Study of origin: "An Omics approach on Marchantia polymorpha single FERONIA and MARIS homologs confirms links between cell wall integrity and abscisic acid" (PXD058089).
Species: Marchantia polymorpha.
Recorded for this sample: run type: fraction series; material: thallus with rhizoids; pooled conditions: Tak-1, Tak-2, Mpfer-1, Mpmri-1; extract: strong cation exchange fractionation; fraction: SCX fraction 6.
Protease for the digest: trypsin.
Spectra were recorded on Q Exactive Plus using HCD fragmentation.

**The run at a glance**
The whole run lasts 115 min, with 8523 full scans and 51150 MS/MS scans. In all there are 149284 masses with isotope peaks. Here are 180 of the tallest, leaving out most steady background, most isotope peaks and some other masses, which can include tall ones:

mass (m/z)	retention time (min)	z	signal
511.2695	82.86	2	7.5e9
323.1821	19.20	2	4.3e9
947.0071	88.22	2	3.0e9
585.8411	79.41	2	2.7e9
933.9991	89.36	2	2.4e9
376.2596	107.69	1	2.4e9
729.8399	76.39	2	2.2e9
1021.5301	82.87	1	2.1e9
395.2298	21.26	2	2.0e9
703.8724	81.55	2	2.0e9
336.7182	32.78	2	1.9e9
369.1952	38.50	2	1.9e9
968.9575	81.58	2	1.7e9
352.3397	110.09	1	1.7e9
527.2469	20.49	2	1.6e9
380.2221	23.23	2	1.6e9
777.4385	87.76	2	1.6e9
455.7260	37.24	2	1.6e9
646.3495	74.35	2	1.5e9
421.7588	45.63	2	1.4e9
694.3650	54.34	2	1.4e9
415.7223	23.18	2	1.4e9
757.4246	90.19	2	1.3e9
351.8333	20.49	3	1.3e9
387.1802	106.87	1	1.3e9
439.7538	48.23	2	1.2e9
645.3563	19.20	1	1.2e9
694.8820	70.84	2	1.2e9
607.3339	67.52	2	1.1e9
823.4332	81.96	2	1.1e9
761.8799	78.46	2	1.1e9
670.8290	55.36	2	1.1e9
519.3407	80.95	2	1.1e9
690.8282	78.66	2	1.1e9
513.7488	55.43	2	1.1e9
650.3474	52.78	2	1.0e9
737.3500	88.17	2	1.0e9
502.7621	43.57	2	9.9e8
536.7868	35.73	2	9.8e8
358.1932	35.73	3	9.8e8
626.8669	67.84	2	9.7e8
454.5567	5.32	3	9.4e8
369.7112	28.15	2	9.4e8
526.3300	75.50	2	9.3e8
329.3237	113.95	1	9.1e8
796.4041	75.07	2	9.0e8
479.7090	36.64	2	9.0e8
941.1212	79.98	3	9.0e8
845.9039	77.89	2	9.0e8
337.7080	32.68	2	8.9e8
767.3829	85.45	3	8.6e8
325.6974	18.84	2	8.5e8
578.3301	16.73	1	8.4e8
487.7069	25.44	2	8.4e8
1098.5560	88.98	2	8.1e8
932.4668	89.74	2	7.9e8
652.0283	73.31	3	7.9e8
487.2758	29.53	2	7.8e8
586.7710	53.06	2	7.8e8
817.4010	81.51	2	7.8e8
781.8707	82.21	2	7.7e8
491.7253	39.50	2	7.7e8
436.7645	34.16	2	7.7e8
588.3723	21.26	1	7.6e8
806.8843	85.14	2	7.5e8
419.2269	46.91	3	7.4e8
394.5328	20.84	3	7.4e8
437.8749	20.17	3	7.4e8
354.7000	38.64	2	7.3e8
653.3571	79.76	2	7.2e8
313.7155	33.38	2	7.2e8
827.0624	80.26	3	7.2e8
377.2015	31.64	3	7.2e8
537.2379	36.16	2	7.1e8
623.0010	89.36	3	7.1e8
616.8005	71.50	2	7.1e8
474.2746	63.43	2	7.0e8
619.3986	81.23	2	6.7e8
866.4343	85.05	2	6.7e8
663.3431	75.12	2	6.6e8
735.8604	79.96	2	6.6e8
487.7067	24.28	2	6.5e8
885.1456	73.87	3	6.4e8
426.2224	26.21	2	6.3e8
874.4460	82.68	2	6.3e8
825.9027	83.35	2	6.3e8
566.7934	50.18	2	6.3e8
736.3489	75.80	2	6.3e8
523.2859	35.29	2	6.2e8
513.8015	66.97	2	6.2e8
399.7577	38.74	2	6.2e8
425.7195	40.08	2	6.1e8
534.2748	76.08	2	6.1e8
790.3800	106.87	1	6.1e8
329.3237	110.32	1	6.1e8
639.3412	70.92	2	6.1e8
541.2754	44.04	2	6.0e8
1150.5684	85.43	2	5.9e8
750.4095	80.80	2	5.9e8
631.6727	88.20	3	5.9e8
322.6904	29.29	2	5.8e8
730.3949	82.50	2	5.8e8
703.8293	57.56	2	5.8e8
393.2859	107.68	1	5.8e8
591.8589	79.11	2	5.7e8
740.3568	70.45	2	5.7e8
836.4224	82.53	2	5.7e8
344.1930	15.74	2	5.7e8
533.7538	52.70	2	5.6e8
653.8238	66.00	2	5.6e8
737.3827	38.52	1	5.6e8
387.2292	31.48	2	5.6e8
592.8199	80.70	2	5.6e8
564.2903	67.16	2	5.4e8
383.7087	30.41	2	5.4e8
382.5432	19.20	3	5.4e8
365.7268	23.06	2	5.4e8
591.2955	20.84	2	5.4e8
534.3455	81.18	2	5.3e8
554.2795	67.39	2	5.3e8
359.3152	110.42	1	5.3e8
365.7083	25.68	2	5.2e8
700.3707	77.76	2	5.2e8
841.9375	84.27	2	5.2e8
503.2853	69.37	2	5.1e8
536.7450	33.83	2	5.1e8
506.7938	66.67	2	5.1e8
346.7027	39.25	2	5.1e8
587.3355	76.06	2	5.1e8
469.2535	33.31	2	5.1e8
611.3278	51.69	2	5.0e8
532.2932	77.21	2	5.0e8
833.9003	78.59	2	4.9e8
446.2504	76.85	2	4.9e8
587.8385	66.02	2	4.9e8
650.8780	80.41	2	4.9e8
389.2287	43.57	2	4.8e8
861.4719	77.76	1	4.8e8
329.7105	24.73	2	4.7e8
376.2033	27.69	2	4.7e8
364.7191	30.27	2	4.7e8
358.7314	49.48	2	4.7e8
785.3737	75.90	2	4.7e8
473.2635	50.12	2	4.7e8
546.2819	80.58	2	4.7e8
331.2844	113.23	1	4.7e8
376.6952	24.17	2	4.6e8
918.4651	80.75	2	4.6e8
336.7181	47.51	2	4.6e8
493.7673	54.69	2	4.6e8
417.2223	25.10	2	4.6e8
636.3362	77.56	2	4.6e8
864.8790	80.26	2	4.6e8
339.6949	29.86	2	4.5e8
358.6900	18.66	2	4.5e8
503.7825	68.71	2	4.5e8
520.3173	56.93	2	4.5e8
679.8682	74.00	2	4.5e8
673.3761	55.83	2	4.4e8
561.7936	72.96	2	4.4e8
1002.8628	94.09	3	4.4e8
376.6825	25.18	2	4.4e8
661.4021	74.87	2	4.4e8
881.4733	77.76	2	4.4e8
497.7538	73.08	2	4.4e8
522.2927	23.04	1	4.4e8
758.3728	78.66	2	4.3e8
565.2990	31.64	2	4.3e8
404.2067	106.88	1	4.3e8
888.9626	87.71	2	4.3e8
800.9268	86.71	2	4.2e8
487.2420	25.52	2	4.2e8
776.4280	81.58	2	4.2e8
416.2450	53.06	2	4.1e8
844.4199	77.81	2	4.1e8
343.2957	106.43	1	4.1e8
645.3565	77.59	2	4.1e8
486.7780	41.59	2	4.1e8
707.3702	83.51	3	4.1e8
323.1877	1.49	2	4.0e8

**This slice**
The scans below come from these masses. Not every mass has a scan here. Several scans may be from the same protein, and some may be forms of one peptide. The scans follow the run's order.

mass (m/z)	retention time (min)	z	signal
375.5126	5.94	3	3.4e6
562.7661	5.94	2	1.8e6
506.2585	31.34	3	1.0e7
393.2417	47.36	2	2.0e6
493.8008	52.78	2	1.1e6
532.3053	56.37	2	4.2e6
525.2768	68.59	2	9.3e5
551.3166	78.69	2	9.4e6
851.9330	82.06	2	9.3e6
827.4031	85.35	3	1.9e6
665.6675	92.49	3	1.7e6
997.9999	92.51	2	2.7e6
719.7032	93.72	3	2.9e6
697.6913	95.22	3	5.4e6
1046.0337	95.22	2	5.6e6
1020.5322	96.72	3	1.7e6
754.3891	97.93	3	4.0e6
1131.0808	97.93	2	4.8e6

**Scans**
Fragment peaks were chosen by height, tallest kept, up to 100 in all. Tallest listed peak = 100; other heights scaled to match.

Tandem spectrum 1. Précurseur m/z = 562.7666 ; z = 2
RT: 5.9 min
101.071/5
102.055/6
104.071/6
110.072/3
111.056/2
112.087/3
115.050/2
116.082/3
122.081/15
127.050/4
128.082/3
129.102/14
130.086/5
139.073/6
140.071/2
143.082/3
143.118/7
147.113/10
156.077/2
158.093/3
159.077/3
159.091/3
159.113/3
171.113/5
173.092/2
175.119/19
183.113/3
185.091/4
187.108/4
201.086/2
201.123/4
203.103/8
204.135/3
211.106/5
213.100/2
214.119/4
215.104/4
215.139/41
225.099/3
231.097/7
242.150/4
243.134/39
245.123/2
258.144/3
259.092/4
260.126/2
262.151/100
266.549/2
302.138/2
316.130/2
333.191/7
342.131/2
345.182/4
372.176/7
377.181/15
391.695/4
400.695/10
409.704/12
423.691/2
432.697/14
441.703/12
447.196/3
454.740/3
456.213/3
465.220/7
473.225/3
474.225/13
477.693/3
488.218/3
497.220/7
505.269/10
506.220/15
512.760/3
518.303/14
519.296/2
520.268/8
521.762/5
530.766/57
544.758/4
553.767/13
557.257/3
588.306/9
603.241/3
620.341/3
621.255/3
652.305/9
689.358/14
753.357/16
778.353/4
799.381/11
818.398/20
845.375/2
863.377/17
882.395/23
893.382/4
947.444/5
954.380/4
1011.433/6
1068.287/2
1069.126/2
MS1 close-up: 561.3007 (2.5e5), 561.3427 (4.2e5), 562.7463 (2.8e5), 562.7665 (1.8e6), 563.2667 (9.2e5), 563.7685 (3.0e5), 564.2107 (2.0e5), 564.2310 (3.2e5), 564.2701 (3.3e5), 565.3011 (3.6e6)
Fragment ions: 175.119 [y1], 262.151 [y2], 377.181 [y3], 505.269 [y4], 652.305 [y5], 753.357 [y6], 882.395 [y7], 441.703 [y7^2], 1011.433 [y8], 506.220 [y8^2], 243.134 [b2], 372.176 [b3], 473.225 [b4], 863.377 [b7], 158.093 [y1-17], 245.123 [y2-17], 588.306 [y5-64], 689.358 [y6-64], 818.398 [y7-64], 409.704 [y7-64^2], 432.697 [y7-18^2], 947.444 [y8-64], 474.225 [y8-64^2], 497.220 [y8-18^2], 799.381 [b7-64], 845.375 [b7-18], 215.139 [a2], 530.766 [parent-64^2], 553.767 [parent-18^2], 203.103 [int(ET-28)], 231.097 [int(ET)], 259.092 [int(EE)], 102.055 [imm E], 112.087 [imm R-17]
Match: LEETM(+15.99)KDSR, probability 99%

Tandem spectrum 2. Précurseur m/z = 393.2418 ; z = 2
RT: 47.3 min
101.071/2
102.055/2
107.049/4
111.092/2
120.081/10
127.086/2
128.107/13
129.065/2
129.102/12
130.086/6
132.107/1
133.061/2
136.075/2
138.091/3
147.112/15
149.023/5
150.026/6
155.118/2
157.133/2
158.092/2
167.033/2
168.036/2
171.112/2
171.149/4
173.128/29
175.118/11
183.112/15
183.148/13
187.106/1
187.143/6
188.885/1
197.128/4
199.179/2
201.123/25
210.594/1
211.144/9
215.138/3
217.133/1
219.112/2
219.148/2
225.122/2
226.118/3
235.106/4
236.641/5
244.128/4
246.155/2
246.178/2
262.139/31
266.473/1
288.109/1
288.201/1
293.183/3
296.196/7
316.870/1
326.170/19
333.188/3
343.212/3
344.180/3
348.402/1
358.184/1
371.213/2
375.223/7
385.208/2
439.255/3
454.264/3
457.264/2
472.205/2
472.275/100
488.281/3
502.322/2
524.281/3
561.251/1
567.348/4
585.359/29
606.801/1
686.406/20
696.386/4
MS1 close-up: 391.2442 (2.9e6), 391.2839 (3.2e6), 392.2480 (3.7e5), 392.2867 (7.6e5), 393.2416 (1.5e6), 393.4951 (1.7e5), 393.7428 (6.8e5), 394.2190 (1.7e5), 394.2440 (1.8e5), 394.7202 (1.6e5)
Fragment ions: 147.112 [y1], 262.139 [y2], 375.223 [y3], 472.275 [y4], 236.641 [y4^2], 585.359 [y5], 293.183 [y5^2], 686.406 [y6], 201.123 [b2], 129.102 [y1-18], 130.086 [y1-17], 244.128 [y2-18], 454.264 [y4-18], 567.348 [y5-18], 183.112 [b2-18], 296.196 [b3-18], 173.128 [a2], 183.148 [int(IP-28)], 187.143 [int(TI-28)], 197.128 [int(TI-18)], 211.144 [int(IP)], 215.138 [int(TI)], 326.170 [int(PID)], 439.255 [int(IPID)]
Match: VTIPIDK, probability 95%

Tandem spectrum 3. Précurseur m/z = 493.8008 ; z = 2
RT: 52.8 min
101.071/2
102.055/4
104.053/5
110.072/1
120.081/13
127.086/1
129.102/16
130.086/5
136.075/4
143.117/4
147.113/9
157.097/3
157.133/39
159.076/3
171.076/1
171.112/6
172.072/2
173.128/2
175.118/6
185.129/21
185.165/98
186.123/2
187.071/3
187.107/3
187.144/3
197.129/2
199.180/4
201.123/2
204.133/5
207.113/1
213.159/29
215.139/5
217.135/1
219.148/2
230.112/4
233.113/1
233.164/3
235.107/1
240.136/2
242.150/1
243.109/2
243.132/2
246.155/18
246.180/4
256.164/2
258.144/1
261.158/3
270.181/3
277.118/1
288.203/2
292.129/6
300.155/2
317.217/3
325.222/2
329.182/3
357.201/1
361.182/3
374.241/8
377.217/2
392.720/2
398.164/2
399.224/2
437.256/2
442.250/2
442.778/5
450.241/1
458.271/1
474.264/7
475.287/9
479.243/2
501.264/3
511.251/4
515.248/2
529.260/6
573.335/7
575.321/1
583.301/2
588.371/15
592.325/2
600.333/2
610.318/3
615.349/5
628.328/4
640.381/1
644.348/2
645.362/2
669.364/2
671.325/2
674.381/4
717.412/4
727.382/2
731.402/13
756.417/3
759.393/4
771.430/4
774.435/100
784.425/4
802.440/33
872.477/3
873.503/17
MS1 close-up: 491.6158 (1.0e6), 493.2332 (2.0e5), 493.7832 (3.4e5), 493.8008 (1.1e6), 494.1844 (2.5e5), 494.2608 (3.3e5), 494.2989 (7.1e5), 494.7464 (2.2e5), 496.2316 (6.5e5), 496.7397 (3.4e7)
Fragment ions: 147.113 [y1], 246.180 [y2], 317.217 [y3], 374.241 [y4], 475.287 [y5], 588.371 [y6], 717.412 [y7], 774.435 [y8], 873.503 [y9], 437.256 [y9^2], 213.159 [b2], 270.181 [b3], 399.224 [b4], 129.102 [y1-18], 130.086 [y1-17], 756.417 [y8-18], 185.165 [a2], 143.117 [int(AV-28)], 157.097 [int(VG)], 159.076 [int(TG)], 171.112 [int(AV)], 187.071 [int(GE)], 187.144 [int(LT-28)], 197.129 [int(LT-18)], 215.139 [int(LT)], 230.112 [int(TGA)], 243.132 [int(EL)], 300.155 [int(GEL)], 329.182 [int(TGAV)], 102.055 [imm E]
Match: LVGELTGAVK, probability 90%

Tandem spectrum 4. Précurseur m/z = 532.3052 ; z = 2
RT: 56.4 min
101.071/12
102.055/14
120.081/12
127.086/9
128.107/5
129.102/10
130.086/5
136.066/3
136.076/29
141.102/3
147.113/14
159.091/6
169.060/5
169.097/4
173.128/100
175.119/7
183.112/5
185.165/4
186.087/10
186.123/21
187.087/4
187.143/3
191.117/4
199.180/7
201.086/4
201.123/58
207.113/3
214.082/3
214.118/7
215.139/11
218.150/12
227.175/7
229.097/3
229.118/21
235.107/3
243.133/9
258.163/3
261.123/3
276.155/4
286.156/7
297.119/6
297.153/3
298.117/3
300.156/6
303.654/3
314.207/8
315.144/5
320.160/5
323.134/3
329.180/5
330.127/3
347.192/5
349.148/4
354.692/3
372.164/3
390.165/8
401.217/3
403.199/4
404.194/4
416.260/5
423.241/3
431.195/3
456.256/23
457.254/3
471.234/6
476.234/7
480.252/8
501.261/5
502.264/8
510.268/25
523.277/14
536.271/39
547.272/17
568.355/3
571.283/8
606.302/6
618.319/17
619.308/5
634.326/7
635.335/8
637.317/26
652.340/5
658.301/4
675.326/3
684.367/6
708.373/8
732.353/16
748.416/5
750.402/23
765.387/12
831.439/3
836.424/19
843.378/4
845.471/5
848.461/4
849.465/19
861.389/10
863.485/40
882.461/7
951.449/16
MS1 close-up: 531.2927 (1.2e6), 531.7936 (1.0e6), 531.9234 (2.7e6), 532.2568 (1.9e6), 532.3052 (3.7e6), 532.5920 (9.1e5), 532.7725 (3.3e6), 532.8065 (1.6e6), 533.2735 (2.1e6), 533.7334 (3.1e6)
Fragment ions: 147.113 [y1], 276.155 [y2], 536.271 [y4], 637.317 [y5], 750.402 [y6], 863.485 [y7], 201.123 [b2], 314.207 [b3], 129.102 [y1-18], 130.086 [y1-17], 619.308 [y5-18], 845.471 [y7-18], 423.241 [y7-18^2], 183.112 [b2-18], 173.128 [a2], 390.165 [int(PYE)], 102.055 [imm E], 136.076 [imm Y]
Match: TVILTPYEK, probability 99%
Looks chimeric with: IDAFSDQIR (2+, m/z 532.77): 175.119 [y1], 229.118 [b2], 300.156 [b3], 416.260 [y3], 618.319 [y5], 765.387 [y6], 836.424 [y7], 951.449 [y8]

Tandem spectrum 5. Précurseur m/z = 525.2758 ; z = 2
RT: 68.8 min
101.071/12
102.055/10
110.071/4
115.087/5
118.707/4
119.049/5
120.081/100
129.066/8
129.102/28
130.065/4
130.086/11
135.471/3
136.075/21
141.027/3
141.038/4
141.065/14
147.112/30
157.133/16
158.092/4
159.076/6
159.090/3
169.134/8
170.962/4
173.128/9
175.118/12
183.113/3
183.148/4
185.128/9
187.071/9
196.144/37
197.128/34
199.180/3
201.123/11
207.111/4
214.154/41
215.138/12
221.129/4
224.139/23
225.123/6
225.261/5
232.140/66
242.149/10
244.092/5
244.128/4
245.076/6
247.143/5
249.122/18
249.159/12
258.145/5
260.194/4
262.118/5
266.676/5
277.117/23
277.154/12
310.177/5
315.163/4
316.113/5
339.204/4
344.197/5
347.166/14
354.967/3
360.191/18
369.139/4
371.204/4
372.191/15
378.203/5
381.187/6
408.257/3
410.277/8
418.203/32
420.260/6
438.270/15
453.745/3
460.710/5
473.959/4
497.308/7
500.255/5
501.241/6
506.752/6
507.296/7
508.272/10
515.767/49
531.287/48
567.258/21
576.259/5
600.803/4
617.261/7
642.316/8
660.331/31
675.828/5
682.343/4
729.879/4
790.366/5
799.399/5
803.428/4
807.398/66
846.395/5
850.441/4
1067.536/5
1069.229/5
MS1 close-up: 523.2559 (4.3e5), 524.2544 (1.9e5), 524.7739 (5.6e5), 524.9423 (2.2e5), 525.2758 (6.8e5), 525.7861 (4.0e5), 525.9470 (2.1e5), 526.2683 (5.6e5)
Fragment ions: 175.118 [y1], 232.140 [y2], 347.166 [y3], 418.203 [y4], 531.287 [y5], 660.331 [y6], 807.398 [y7], 242.149 [b2], 158.092 [y1-17], 642.316 [y6-18], 790.366 [y7-17], 224.139 [b2-18], 225.123 [b2-17], 371.204 [b3-18], 372.191 [b3-17], 799.399 [b7-18], 101.071 [a1], 214.154 [a2], 515.767 [parent-18^2], 157.133 [int(LA-28)], 159.076 [int(AD-28)], 185.128 [int(LA)], 187.071 [int(AD)], 244.092 [int(ADG)], 249.122 [int(FE-28)], 277.117 [int(FE)], 102.055 [imm E], 120.081 [imm F]
Match: QLFELADGR as its M+1 isotope, probability 99%

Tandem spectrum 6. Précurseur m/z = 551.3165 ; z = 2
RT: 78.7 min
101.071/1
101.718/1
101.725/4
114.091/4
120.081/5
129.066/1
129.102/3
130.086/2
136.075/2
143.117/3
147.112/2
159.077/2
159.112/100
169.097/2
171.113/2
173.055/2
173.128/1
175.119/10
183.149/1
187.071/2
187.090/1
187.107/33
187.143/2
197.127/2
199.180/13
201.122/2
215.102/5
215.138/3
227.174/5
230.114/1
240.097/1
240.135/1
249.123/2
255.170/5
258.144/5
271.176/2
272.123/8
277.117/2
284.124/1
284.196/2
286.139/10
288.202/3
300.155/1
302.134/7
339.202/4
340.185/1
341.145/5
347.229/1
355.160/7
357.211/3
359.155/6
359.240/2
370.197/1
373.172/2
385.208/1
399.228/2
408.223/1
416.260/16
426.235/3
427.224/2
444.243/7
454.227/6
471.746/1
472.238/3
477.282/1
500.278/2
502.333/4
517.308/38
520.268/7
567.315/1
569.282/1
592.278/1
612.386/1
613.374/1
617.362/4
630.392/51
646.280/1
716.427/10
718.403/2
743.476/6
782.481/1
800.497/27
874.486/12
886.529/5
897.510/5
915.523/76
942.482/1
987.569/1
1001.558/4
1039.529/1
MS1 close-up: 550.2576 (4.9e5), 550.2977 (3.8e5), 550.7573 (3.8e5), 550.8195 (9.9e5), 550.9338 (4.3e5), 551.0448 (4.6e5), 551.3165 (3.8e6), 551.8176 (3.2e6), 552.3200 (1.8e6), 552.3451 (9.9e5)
Fragment ions: 175.119 [y1], 288.202 [y2], 359.240 [y3], 416.260 [y4], 517.308 [y5], 630.392 [y6], 743.476 [y7], 800.497 [y8], 915.523 [y9], 187.107 [b2], 302.134 [b3], 359.155 [b4], 472.238 [b5], 271.176 [y2-17], 500.278 [y5-17], 612.386 [y6-18], 782.481 [y8-18], 897.510 [y9-18], 169.097 [b2-18], 284.124 [b3-18], 341.145 [b4-18], 454.227 [b5-18], 567.315 [b6-18], 159.112 [a2], 444.243 [a5], 101.071 [int(GA-28)], 129.066 [int(GA)], 143.117 [int(GL-28)], 159.077 [int(TG)], 171.113 [int(GL)], 173.055 [int(DG)], 187.143 [int(LT-28)], 197.127 [int(LT-18)], 199.180 [int(LL-28)], 215.102 [int(VD)], 215.138 [int(LT)], 227.174 [int(LL)], 230.114 [int(TGA)], 272.123 [int(VDG)], 284.196 [int(GLL)], 286.139 [int(DGL)], 385.208 [int(VDGL)]
Match: SVDGLLTGALR, probability 99%

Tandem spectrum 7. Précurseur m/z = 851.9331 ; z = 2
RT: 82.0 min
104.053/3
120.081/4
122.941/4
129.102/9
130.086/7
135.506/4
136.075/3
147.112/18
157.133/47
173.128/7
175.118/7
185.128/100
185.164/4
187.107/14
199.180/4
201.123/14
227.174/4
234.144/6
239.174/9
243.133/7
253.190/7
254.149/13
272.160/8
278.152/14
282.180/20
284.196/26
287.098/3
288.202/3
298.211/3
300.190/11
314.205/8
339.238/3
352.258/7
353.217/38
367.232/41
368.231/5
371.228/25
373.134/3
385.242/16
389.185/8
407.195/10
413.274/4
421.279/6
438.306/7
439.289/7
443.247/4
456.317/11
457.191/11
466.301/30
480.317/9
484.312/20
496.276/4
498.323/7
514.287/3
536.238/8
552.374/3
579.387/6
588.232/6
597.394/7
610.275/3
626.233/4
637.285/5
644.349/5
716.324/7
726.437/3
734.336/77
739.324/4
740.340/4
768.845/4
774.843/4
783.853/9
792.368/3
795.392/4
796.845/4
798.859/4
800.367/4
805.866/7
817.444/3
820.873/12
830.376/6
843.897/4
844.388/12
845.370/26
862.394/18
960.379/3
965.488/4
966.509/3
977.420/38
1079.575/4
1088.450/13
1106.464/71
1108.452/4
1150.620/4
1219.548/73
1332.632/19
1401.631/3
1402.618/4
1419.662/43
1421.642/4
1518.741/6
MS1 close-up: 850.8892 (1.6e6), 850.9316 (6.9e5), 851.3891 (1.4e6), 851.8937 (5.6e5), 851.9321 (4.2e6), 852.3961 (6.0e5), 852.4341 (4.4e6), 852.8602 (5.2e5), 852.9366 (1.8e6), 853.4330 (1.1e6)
Fragment ions: 147.112 [y1], 278.152 [y2], 407.195 [y3], 536.238 [y4], 637.285 [y5], 734.336 [y6], 862.394 [y7], 977.420 [y8], 1106.464 [y9], 1219.548 [y10], 610.275 [y10^2], 1332.632 [y11], 1419.662 [y12], 1518.741 [y13], 185.128 [b2], 284.196 [b3], 371.228 [b4], 484.312 [b5], 597.394 [b6], 726.437 [b7], 129.102 [y1-18], 130.086 [y1-17], 389.185 [y3-18], 716.324 [y6-18], 844.388 [y7-18], 845.370 [y7-17], 1088.450 [y9-18], 353.217 [b4-18], 466.301 [b5-18], 579.387 [b6-18], 157.133 [a2], 456.317 [a5], 173.128 [int(SL-28)], 187.107 [int(VS)], 199.180 [int(LL-28)], 201.123 [int(SL)], 227.174 [int(LL)], 243.133 [int(LE)], 282.180 [int(LVS-18)], 300.190 [int(LVS)], 314.205 [int(SLL)], 373.134 [int(EDQ)], 413.274 [int(LVSL)], 443.247 [int(SLLE)], 457.191 [int(PTEE)], 588.232 [int(PTEEM)], 104.053 [imm M]
Match: ALVSLLEDQPTEEMK, probability 99%

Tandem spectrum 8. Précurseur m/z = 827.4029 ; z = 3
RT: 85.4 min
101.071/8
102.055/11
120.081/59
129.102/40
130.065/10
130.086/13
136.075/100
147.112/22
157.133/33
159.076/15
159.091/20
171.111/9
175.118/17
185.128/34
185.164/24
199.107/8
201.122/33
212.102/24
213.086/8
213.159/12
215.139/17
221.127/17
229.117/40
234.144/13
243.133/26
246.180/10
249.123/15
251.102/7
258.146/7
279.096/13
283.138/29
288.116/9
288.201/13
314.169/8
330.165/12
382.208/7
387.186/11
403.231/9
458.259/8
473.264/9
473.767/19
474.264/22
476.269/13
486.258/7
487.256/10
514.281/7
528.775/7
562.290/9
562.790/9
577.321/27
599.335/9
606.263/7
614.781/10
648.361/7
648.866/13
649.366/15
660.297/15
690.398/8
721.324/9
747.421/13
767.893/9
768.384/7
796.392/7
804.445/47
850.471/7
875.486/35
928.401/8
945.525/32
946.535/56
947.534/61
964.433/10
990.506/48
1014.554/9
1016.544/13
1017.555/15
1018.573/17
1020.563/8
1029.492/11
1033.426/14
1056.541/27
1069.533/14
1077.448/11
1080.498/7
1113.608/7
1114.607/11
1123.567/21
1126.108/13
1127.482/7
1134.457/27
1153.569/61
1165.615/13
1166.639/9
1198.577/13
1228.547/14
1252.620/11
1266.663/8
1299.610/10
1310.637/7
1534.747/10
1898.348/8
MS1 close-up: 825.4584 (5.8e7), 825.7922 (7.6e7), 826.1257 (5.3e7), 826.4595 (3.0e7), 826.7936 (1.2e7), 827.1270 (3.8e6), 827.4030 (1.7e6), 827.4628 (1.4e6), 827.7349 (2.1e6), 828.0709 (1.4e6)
Fragment ions: 147.112 [y1], 234.144 [y2], 476.269 [y4], 577.321 [y5], 690.398 [y6], 747.421 [y7], 804.445 [y8], 875.486 [y9], 990.506 [y10], 1153.569 [y11], 1252.620 [y12], 1534.747 [y15], 767.893 [y15^2], 185.128 [b2], 314.169 [b3], 1228.547 [b12], 129.102 [y1-18], 130.086 [y1-17], 458.259 [y4-18], 928.401 [b9-18], 157.133 [a2], 283.138 [int(PNA)], 288.116 [int(ESA)], 330.165 [int(LES)], 382.208 [int(PNAV)], 660.297 [int(PNAVYD)], 102.055 [imm E], 136.075 [imm Y], 159.091 [imm W]
Match: ALESASNSWPNAVYDAGGITELSK, probability 99%

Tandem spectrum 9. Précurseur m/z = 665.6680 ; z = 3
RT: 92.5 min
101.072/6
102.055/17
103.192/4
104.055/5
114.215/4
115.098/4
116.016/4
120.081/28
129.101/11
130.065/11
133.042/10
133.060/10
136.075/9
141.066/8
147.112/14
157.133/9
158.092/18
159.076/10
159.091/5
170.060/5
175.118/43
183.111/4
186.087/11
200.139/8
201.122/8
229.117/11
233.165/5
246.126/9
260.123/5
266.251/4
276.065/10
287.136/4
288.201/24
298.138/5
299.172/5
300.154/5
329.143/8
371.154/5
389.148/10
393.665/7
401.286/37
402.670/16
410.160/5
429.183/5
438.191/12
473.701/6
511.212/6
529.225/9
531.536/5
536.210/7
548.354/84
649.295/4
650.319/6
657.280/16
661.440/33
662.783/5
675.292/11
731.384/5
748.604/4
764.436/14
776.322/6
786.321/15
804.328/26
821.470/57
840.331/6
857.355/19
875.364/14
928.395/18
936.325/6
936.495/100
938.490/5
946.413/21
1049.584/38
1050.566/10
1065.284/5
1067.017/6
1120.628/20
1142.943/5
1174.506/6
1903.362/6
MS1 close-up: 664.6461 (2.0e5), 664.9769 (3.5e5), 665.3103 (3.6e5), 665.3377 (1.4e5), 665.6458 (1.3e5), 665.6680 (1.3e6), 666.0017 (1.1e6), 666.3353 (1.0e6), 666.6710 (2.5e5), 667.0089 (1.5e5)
Fragment ions: 175.118 [y1], 288.201 [y2], 401.286 [y3], 548.354 [y4], 661.440 [y5], 821.470 [y6], 936.495 [y7], 1049.584 [y8], 1120.628 [y9], 159.076 [b2], 260.123 [b3], 675.292 [b7], 804.328 [b8], 875.364 [b9], 946.413 [b10], 1174.506 [b12], 158.092 [y1-17], 141.066 [b2-18], 371.154 [b4-18], 529.225 [b6-18], 657.280 [b7-18], 786.321 [b8-18], 857.355 [b9-18], 928.395 [b10-18], 201.122 [int(LD-28)], 229.117 [int(LD)], 276.065 [int(DC(+57.02))], 287.136 [int(GTQ)], 300.154 [int(ALD)], 329.143 [int(QEA)], 389.148 [int(LDC(+57.02))], 101.072 [imm Q], 102.055 [imm E], 120.081 [imm F], 133.042 [imm C(cam)]
Match: TGTEGTQEAALDC(+57.02)LFLLR, probability 99%

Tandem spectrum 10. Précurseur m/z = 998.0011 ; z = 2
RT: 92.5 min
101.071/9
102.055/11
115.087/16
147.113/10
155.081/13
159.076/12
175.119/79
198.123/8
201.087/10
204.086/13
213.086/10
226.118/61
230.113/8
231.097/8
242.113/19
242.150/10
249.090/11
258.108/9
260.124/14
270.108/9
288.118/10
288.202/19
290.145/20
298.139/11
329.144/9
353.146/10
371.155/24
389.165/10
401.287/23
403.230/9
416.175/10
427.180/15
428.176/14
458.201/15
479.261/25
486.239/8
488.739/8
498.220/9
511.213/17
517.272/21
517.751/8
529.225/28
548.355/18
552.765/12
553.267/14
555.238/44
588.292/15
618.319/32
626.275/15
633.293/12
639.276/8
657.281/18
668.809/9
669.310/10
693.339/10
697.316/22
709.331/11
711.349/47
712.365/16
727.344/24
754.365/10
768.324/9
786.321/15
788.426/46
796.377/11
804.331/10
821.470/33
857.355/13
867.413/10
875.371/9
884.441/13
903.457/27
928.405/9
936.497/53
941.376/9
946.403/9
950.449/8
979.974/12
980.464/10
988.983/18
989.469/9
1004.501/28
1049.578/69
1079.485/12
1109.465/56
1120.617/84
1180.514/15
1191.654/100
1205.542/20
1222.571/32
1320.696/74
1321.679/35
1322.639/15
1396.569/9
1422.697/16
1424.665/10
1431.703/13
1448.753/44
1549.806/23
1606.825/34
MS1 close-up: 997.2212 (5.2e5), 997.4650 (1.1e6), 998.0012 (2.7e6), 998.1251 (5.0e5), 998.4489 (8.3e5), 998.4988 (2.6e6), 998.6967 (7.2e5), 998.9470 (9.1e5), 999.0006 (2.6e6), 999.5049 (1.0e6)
The same neutral mass as scan 9, in a different charge state and at about the same time. Recurring here: scan 9's y1, y2, y3, y4, y6, y7, y8 and y9.
Fragment ions: 175.119 [y1], 288.202 [y2], 401.287 [y3], 548.355 [y4], 821.470 [y6], 936.497 [y7], 1049.578 [y8], 1120.617 [y9], 1191.654 [y10], 1320.696 [y11], 1448.753 [y12], 1549.806 [y13], 1606.825 [y14], 159.076 [b2], 260.124 [b3], 389.165 [b4], 804.331 [b8], 875.371 [b9], 946.403 [b10], 242.113 [b3-18], 371.155 [b4-18], 428.176 [b5-18], 529.225 [b6-18], 657.281 [b7-18], 786.321 [b8-18], 857.355 [b9-18], 928.405 [b10-18], 988.983 [parent-18^2], 201.087 [int(EA)], 213.086 [int(TE-18)], 230.113 [int(TQ)], 231.097 [int(TE)], 258.108 [int(QE)], 270.108 [int(GTE-18)], 288.118 [int(GTE)], 329.144 [int(QEA)], 416.175 [int(EGTQ)], 101.071 [imm Q], 102.055 [imm E]
Match: TGTEGTQEAALDC(+57.02)LFLLR, probability 99%

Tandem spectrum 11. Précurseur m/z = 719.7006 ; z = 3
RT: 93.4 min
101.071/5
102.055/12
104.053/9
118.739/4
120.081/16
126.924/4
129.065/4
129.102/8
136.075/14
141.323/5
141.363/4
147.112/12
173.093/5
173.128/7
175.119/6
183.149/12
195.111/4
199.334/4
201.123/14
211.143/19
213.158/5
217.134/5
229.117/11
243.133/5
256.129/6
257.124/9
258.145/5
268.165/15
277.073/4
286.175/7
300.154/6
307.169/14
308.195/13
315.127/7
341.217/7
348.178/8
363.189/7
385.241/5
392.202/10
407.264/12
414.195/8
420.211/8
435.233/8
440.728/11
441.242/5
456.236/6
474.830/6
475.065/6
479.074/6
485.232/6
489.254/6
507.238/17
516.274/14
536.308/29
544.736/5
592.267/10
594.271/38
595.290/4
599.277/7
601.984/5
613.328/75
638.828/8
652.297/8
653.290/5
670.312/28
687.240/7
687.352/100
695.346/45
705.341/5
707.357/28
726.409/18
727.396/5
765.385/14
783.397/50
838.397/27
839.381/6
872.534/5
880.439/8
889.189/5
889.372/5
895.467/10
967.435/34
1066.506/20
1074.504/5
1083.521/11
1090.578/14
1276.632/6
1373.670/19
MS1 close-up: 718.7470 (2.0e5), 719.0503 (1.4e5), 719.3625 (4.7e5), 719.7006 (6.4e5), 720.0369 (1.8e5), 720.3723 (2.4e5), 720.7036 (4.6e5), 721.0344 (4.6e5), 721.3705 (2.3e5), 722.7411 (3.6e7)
Fragment ions: 147.112 [y1], 363.189 [y3], 420.211 [y4], 507.238 [y5], 594.271 [y6], 707.357 [y7], 838.397 [y8], 967.435 [y9], 1066.506 [y10], 1276.632 [y12], 638.828 [y12^2], 687.352 [y13^2], 414.195 [b5], 599.277 [b7], 670.312 [b8], 783.397 [b9], 880.439 [b10], 1090.578 [b12], 258.145 [y2-18], 173.093 [y3-18^2], 652.297 [b8-18], 653.290 [b8-17], 765.385 [b9-18], 129.102 [a2], 129.065 [int(AG)], 173.128 [int(LS-28)], 183.149 [int(IP-28)], 195.111 [int(PP)], 201.123 [int(LS)], 211.143 [int(IP)], 213.158 [int(LV)], 229.117 [int(VE)], 257.124 [int(AGQ)], 308.195 [int(IPP)], 315.127 [int(GDAA)], 407.264 [int(PPLV)], 536.308 [int(PPLVE)], 101.071 [imm Q], 102.055 [imm E], 104.053 [imm M]
Match: VGDAAGQAIPPLVEMLSSGSEK as its M+1 isotope, probability 99%

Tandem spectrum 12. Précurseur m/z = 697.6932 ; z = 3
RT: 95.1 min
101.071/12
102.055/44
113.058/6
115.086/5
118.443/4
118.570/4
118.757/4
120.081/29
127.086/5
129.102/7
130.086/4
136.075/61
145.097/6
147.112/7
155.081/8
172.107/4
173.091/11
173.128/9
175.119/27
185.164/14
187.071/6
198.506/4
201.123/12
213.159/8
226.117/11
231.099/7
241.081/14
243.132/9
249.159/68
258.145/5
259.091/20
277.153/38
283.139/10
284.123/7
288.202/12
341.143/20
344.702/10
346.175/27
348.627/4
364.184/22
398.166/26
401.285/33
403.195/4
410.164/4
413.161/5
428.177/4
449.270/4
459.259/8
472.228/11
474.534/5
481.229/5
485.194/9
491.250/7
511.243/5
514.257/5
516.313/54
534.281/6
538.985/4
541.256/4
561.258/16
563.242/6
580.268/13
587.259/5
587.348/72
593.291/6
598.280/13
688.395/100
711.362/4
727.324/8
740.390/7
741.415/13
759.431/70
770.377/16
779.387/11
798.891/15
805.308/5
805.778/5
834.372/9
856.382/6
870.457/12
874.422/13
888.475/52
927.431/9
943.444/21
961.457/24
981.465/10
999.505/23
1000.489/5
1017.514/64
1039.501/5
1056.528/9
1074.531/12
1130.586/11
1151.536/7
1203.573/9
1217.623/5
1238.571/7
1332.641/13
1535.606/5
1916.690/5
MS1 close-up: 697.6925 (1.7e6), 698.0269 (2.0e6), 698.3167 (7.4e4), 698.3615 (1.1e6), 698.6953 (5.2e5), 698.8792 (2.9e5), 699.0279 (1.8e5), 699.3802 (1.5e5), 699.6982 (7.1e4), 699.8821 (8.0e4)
Fragment ions: 175.119 [y1], 288.202 [y2], 401.285 [y3], 516.313 [y4], 587.348 [y5], 688.395 [y6], 344.702 [y6^2], 759.431 [y7], 888.475 [y8], 1017.514 [y9], 1130.586 [y10], 1217.623 [y11], 779.387 [y14^2], 277.153 [b2], 364.184 [b3], 874.422 [b8], 961.457 [b9], 1074.531 [b10], 1203.573 [b11], 1332.641 [b12], 741.415 [y7-18], 870.457 [y8-18], 999.505 [y9-18], 1000.489 [y9-17], 770.377 [y14-18^2], 798.891 [y15-18^2], 346.175 [b3-18], 459.259 [b4-18], 943.444 [b9-18], 1056.528 [b10-18], 249.159 [a2], 127.086 [int(GP-28)], 145.097 [int(AT-28)], 155.081 [int(GP)], 173.091 [int(AT)], 173.128 [int(LS-28)], 187.071 [int(AD)], 201.123 [int(LS)], 226.117 [int(PQ)], 241.081 [int(EE-18)], 243.132 [int(IE)], 258.145 [int(SLG)], 259.091 [int(EE)], 283.139 [int(GPQ)], 341.143 [int(PQD)], 398.166 [int(GPQD)], 428.177 [int(PQDS)], 541.256 [int(PQDSI)], 101.071 [imm Q], 102.055 [imm E], 136.075 [imm Y]
Match: YLSLGPQDSIEEATADLLR, probability 99%

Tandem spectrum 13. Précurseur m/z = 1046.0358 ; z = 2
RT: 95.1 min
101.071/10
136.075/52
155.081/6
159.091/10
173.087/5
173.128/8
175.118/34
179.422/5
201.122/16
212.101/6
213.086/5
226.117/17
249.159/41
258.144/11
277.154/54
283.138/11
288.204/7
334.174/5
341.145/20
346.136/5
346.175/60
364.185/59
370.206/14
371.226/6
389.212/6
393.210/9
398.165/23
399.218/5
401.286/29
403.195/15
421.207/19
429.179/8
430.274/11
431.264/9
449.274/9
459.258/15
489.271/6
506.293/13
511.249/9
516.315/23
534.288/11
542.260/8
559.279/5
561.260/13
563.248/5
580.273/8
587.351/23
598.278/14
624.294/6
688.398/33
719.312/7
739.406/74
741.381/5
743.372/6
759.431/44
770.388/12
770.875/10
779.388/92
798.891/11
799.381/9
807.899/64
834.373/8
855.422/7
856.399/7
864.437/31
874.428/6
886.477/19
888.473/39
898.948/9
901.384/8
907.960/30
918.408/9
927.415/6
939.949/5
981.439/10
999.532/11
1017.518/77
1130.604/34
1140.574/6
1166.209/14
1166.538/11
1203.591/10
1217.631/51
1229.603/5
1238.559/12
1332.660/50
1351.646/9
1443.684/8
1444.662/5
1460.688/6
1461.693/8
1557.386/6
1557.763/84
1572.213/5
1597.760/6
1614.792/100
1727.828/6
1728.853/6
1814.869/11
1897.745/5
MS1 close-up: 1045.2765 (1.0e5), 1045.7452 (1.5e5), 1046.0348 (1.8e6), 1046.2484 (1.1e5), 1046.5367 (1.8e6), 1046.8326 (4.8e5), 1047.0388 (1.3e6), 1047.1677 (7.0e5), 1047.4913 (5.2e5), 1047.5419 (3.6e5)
Same neutral mass as scan 12, in a different charge state and at about the same time. The peaks in common include scan 12's y5, y6, y7, y8, y9, y10, y11 and y14^2.
Fragment ions: 175.118 [y1], 288.204 [y2], 401.286 [y3], 516.315 [y4], 587.351 [y5], 688.398 [y6], 759.431 [y7], 888.473 [y8], 1017.518 [y9], 1130.604 [y10], 1217.631 [y11], 1332.660 [y12], 1557.763 [y14], 779.388 [y14^2], 1614.792 [y15], 807.899 [y15^2], 864.437 [y16^2], 907.960 [y17^2], 277.154 [b2], 364.185 [b3], 534.288 [b5], 874.428 [b8], 1203.591 [b11], 1443.684 [y13-17], 770.388 [y14-18^2], 770.875 [y14-17^2], 1597.760 [y15-17], 798.891 [y15-18^2], 799.381 [y15-17^2], 898.948 [y17-18^2], 346.175 [b3-18], 459.258 [b4-18], 741.381 [b7-18], 249.159 [a2], 506.293 [a5], 155.081 [int(GP)], 173.128 [int(LS-28)], 201.122 [int(LS)], 226.117 [int(PQ)], 258.144 [int(SLG)], 283.138 [int(GPQ)], 341.145 [int(PQD)], 371.226 [int(LSLG)], 398.165 [int(GPQD)], 101.071 [imm Q], 136.075 [imm Y]
Match: YLSLGPQDSIEEATADLLR, probability 99%

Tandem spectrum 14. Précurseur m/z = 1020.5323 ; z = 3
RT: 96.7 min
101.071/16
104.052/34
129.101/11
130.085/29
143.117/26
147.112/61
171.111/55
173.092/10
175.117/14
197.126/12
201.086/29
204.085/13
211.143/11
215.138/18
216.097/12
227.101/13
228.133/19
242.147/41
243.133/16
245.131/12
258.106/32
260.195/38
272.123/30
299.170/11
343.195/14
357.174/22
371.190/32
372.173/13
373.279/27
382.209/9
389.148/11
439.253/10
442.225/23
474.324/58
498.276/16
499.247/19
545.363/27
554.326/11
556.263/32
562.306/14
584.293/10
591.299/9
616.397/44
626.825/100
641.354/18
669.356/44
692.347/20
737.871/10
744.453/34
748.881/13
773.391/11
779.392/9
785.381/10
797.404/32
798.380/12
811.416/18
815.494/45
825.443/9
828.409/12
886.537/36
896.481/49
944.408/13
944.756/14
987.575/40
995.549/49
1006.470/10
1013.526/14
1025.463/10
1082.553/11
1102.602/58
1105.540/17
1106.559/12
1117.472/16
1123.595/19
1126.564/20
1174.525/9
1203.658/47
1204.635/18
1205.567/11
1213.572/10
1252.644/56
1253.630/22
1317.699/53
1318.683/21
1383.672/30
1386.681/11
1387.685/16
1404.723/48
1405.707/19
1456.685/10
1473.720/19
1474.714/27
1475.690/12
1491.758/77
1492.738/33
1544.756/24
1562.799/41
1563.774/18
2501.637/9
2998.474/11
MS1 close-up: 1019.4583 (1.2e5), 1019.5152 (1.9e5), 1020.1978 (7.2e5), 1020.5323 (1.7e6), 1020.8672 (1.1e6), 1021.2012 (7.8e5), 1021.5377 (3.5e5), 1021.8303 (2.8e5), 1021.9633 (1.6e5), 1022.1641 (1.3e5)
Fragment ions: 147.112 [y1], 260.195 [y2], 373.279 [y3], 474.324 [y4], 545.363 [y5], 616.397 [y6], 744.453 [y7], 815.494 [y8], 886.537 [y9], 987.575 [y10], 1102.602 [y11], 1203.658 [y12], 1317.699 [y13], 1404.723 [y14], 1491.758 [y15], 1562.799 [y16], 171.111 [b2], 242.147 [b3], 371.190 [b4], 442.225 [b5], 499.247 [b6], 556.263 [b7], 669.356 [b8], 797.404 [b9], 896.481 [b10], 995.549 [b11], 1123.595 [b12], 1252.644 [b13], 1383.672 [b14], 129.101 [y1-18], 130.085 [y1-17], 1387.685 [y14-17], 1473.720 [y15-18], 1474.714 [y15-17], 737.871 [y15-17^2], 1544.756 [y16-18], 773.391 [y16-17^2], 779.392 [b9-18], 1106.559 [b12-17], 143.117 [a2], 343.195 [a4], 641.354 [a8], 173.092 [int(TA)], 197.126 [int(TL-18)], 201.086 [int(AE)], 215.138 [int(TL)], 216.097 [int(NT)], 228.133 [int(QV)], 245.131 [int(ML)], 258.106 [int(QE)], 272.123 [int(AEA)], 299.170 [int(GIQ)], 357.174 [int(VQE)], 389.148 [int(QEM)], 101.071 [imm Q], 104.052 [imm M]
Match: AVAEAGGIQVVQEMLASSNTDTAAQAATLIK as its M+1 isotope, probability 98%

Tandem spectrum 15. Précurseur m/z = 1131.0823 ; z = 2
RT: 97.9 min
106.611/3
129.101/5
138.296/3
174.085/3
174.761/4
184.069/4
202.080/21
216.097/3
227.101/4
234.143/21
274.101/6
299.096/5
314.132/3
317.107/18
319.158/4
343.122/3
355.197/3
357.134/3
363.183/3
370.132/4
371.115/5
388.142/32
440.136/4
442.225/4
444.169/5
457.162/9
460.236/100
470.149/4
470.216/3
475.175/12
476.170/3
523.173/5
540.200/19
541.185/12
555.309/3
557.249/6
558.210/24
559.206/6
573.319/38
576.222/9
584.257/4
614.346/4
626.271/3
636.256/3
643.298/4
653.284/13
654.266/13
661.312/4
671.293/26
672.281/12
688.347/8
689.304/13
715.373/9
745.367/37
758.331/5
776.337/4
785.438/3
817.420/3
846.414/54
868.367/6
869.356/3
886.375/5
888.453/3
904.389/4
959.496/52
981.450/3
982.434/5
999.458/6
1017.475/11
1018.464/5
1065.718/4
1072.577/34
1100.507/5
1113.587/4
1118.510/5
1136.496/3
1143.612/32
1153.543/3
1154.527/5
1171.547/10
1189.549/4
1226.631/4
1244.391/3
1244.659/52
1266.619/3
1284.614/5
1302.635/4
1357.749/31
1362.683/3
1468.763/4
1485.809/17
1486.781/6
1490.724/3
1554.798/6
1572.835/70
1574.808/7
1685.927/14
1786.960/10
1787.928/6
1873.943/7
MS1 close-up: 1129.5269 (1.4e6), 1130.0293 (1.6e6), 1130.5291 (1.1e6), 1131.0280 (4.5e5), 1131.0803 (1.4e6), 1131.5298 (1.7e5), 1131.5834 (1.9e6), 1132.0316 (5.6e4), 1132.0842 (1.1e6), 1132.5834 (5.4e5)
Fragment ions: 234.143 [y2], 363.183 [y3], 460.236 [y4], 573.319 [y5], 688.347 [y6], 745.367 [y7], 846.414 [y8], 959.496 [y9], 1072.577 [y10], 1143.612 [y11], 1244.659 [y12], 1357.749 [y13], 1485.809 [y14], 1572.835 [y15], 1685.927 [y16], 1786.960 [y17], 202.080 [b2], 317.107 [b3], 388.142 [b4], 475.175 [b5], 576.222 [b6], 689.304 [b7], 776.337 [b8], 904.389 [b9], 1017.475 [b10], 1118.510 [b11], 1189.549 [b12], 1302.635 [b13], 129.101 [y1-18], 442.225 [y4-18], 555.309 [y5-18], 1468.763 [y14-17], 184.069 [b2-18], 299.096 [b3-18], 370.132 [b4-18], 371.115 [b4-17], 457.162 [b5-18], 558.210 [b6-18], 671.293 [b7-18], 672.281 [b7-17], 758.331 [b8-18], 886.375 [b9-18], 999.458 [b10-18], 1100.507 [b11-18], 1171.547 [b12-18], 174.085 [a2], 661.312 [a7], 216.097 [int(SQ)], 227.101 [int(PE)], 274.101 [int(SDA)], 314.132 [int(PES)]
Match: NSDASTISQLTALLTGDLPESK, probability 99%

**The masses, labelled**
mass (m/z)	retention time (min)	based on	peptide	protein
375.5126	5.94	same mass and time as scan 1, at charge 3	LEETM(+15.99)KDSR	Thioredoxin domain-containing protein (A0AAF6BJC3)
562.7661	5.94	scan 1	LEETM(+15.99)KDSR	Thioredoxin domain-containing protein (A0AAF6BJC3)
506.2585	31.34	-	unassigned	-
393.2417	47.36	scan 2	VTIPIDK	C2 domain-containing protein (A0A176WMR2)
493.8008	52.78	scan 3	LVGELTGAVK	Thioredoxin domain-containing protein (A0AAF6BJC3)
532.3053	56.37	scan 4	TVILTPYEK	C2 domain-containing protein (A0A176WMR2)
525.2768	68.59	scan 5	QLFELADGR as its M+1 isotope	C2 domain-containing protein (A0A176WMR2)
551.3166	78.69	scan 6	SVDGLLTGALR	C2 domain-containing protein (A0A176WMR2)
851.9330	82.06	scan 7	ALVSLLEDQPTEEMK	C2 domain-containing protein (A0A176WMR2)
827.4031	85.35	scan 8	ALESASNSWPNAVYDAGGITELSK	C2 domain-containing protein (A0A176WMR2)
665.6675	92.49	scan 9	TGTEGTQEAALDC(+57.02)LFLLR	C2 domain-containing protein (A0A176WMR2)
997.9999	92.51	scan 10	TGTEGTQEAALDC(+57.02)LFLLR	C2 domain-containing protein (A0A176WMR2)
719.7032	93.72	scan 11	VGDAAGQAIPPLVEMLSSGSEK as its M+1 isotope	C2 domain-containing protein (A0A176WMR2)
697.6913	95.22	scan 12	YLSLGPQDSIEEATADLLR	C2 domain-containing protein (A0A176WMR2)
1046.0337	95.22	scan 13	YLSLGPQDSIEEATADLLR	C2 domain-containing protein (A0A176WMR2)
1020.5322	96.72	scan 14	AVAEAGGIQVVQEMLASSNTDTAAQAATLIK as its M+1 isotope	C2 domain-containing protein (A0A176WMR2)
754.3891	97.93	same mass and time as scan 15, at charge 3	NSDASTISQLTALLTGDLPESK	C2 domain-containing protein (A0A176WMR2)
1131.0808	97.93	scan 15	NSDASTISQLTALLTGDLPESK	C2 domain-containing protein (A0A176WMR2)

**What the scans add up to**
- Scans 1 and 3: 2 peptides of Thioredoxin domain-containing protein (Mp_5g17420, A0AAF6BJC3). These scans cover residues 144-152 and 167-176 of its 191 residues.
- Scans 2, 4, 5, 6, 7, 8, 9, 10, 11, 12, 13, 14 and 15: 11 peptides of C2 domain-containing protein (AXG93_1921s1210, A0A176WMR2). These scans cover residues 209-217, 223-231, 347-357, 745-766, 1389-1407, 1458-1479, 1784-1807, 1971-1985, 2005-2035, 2106-2123 and 2253-2259 of its 2294 residues.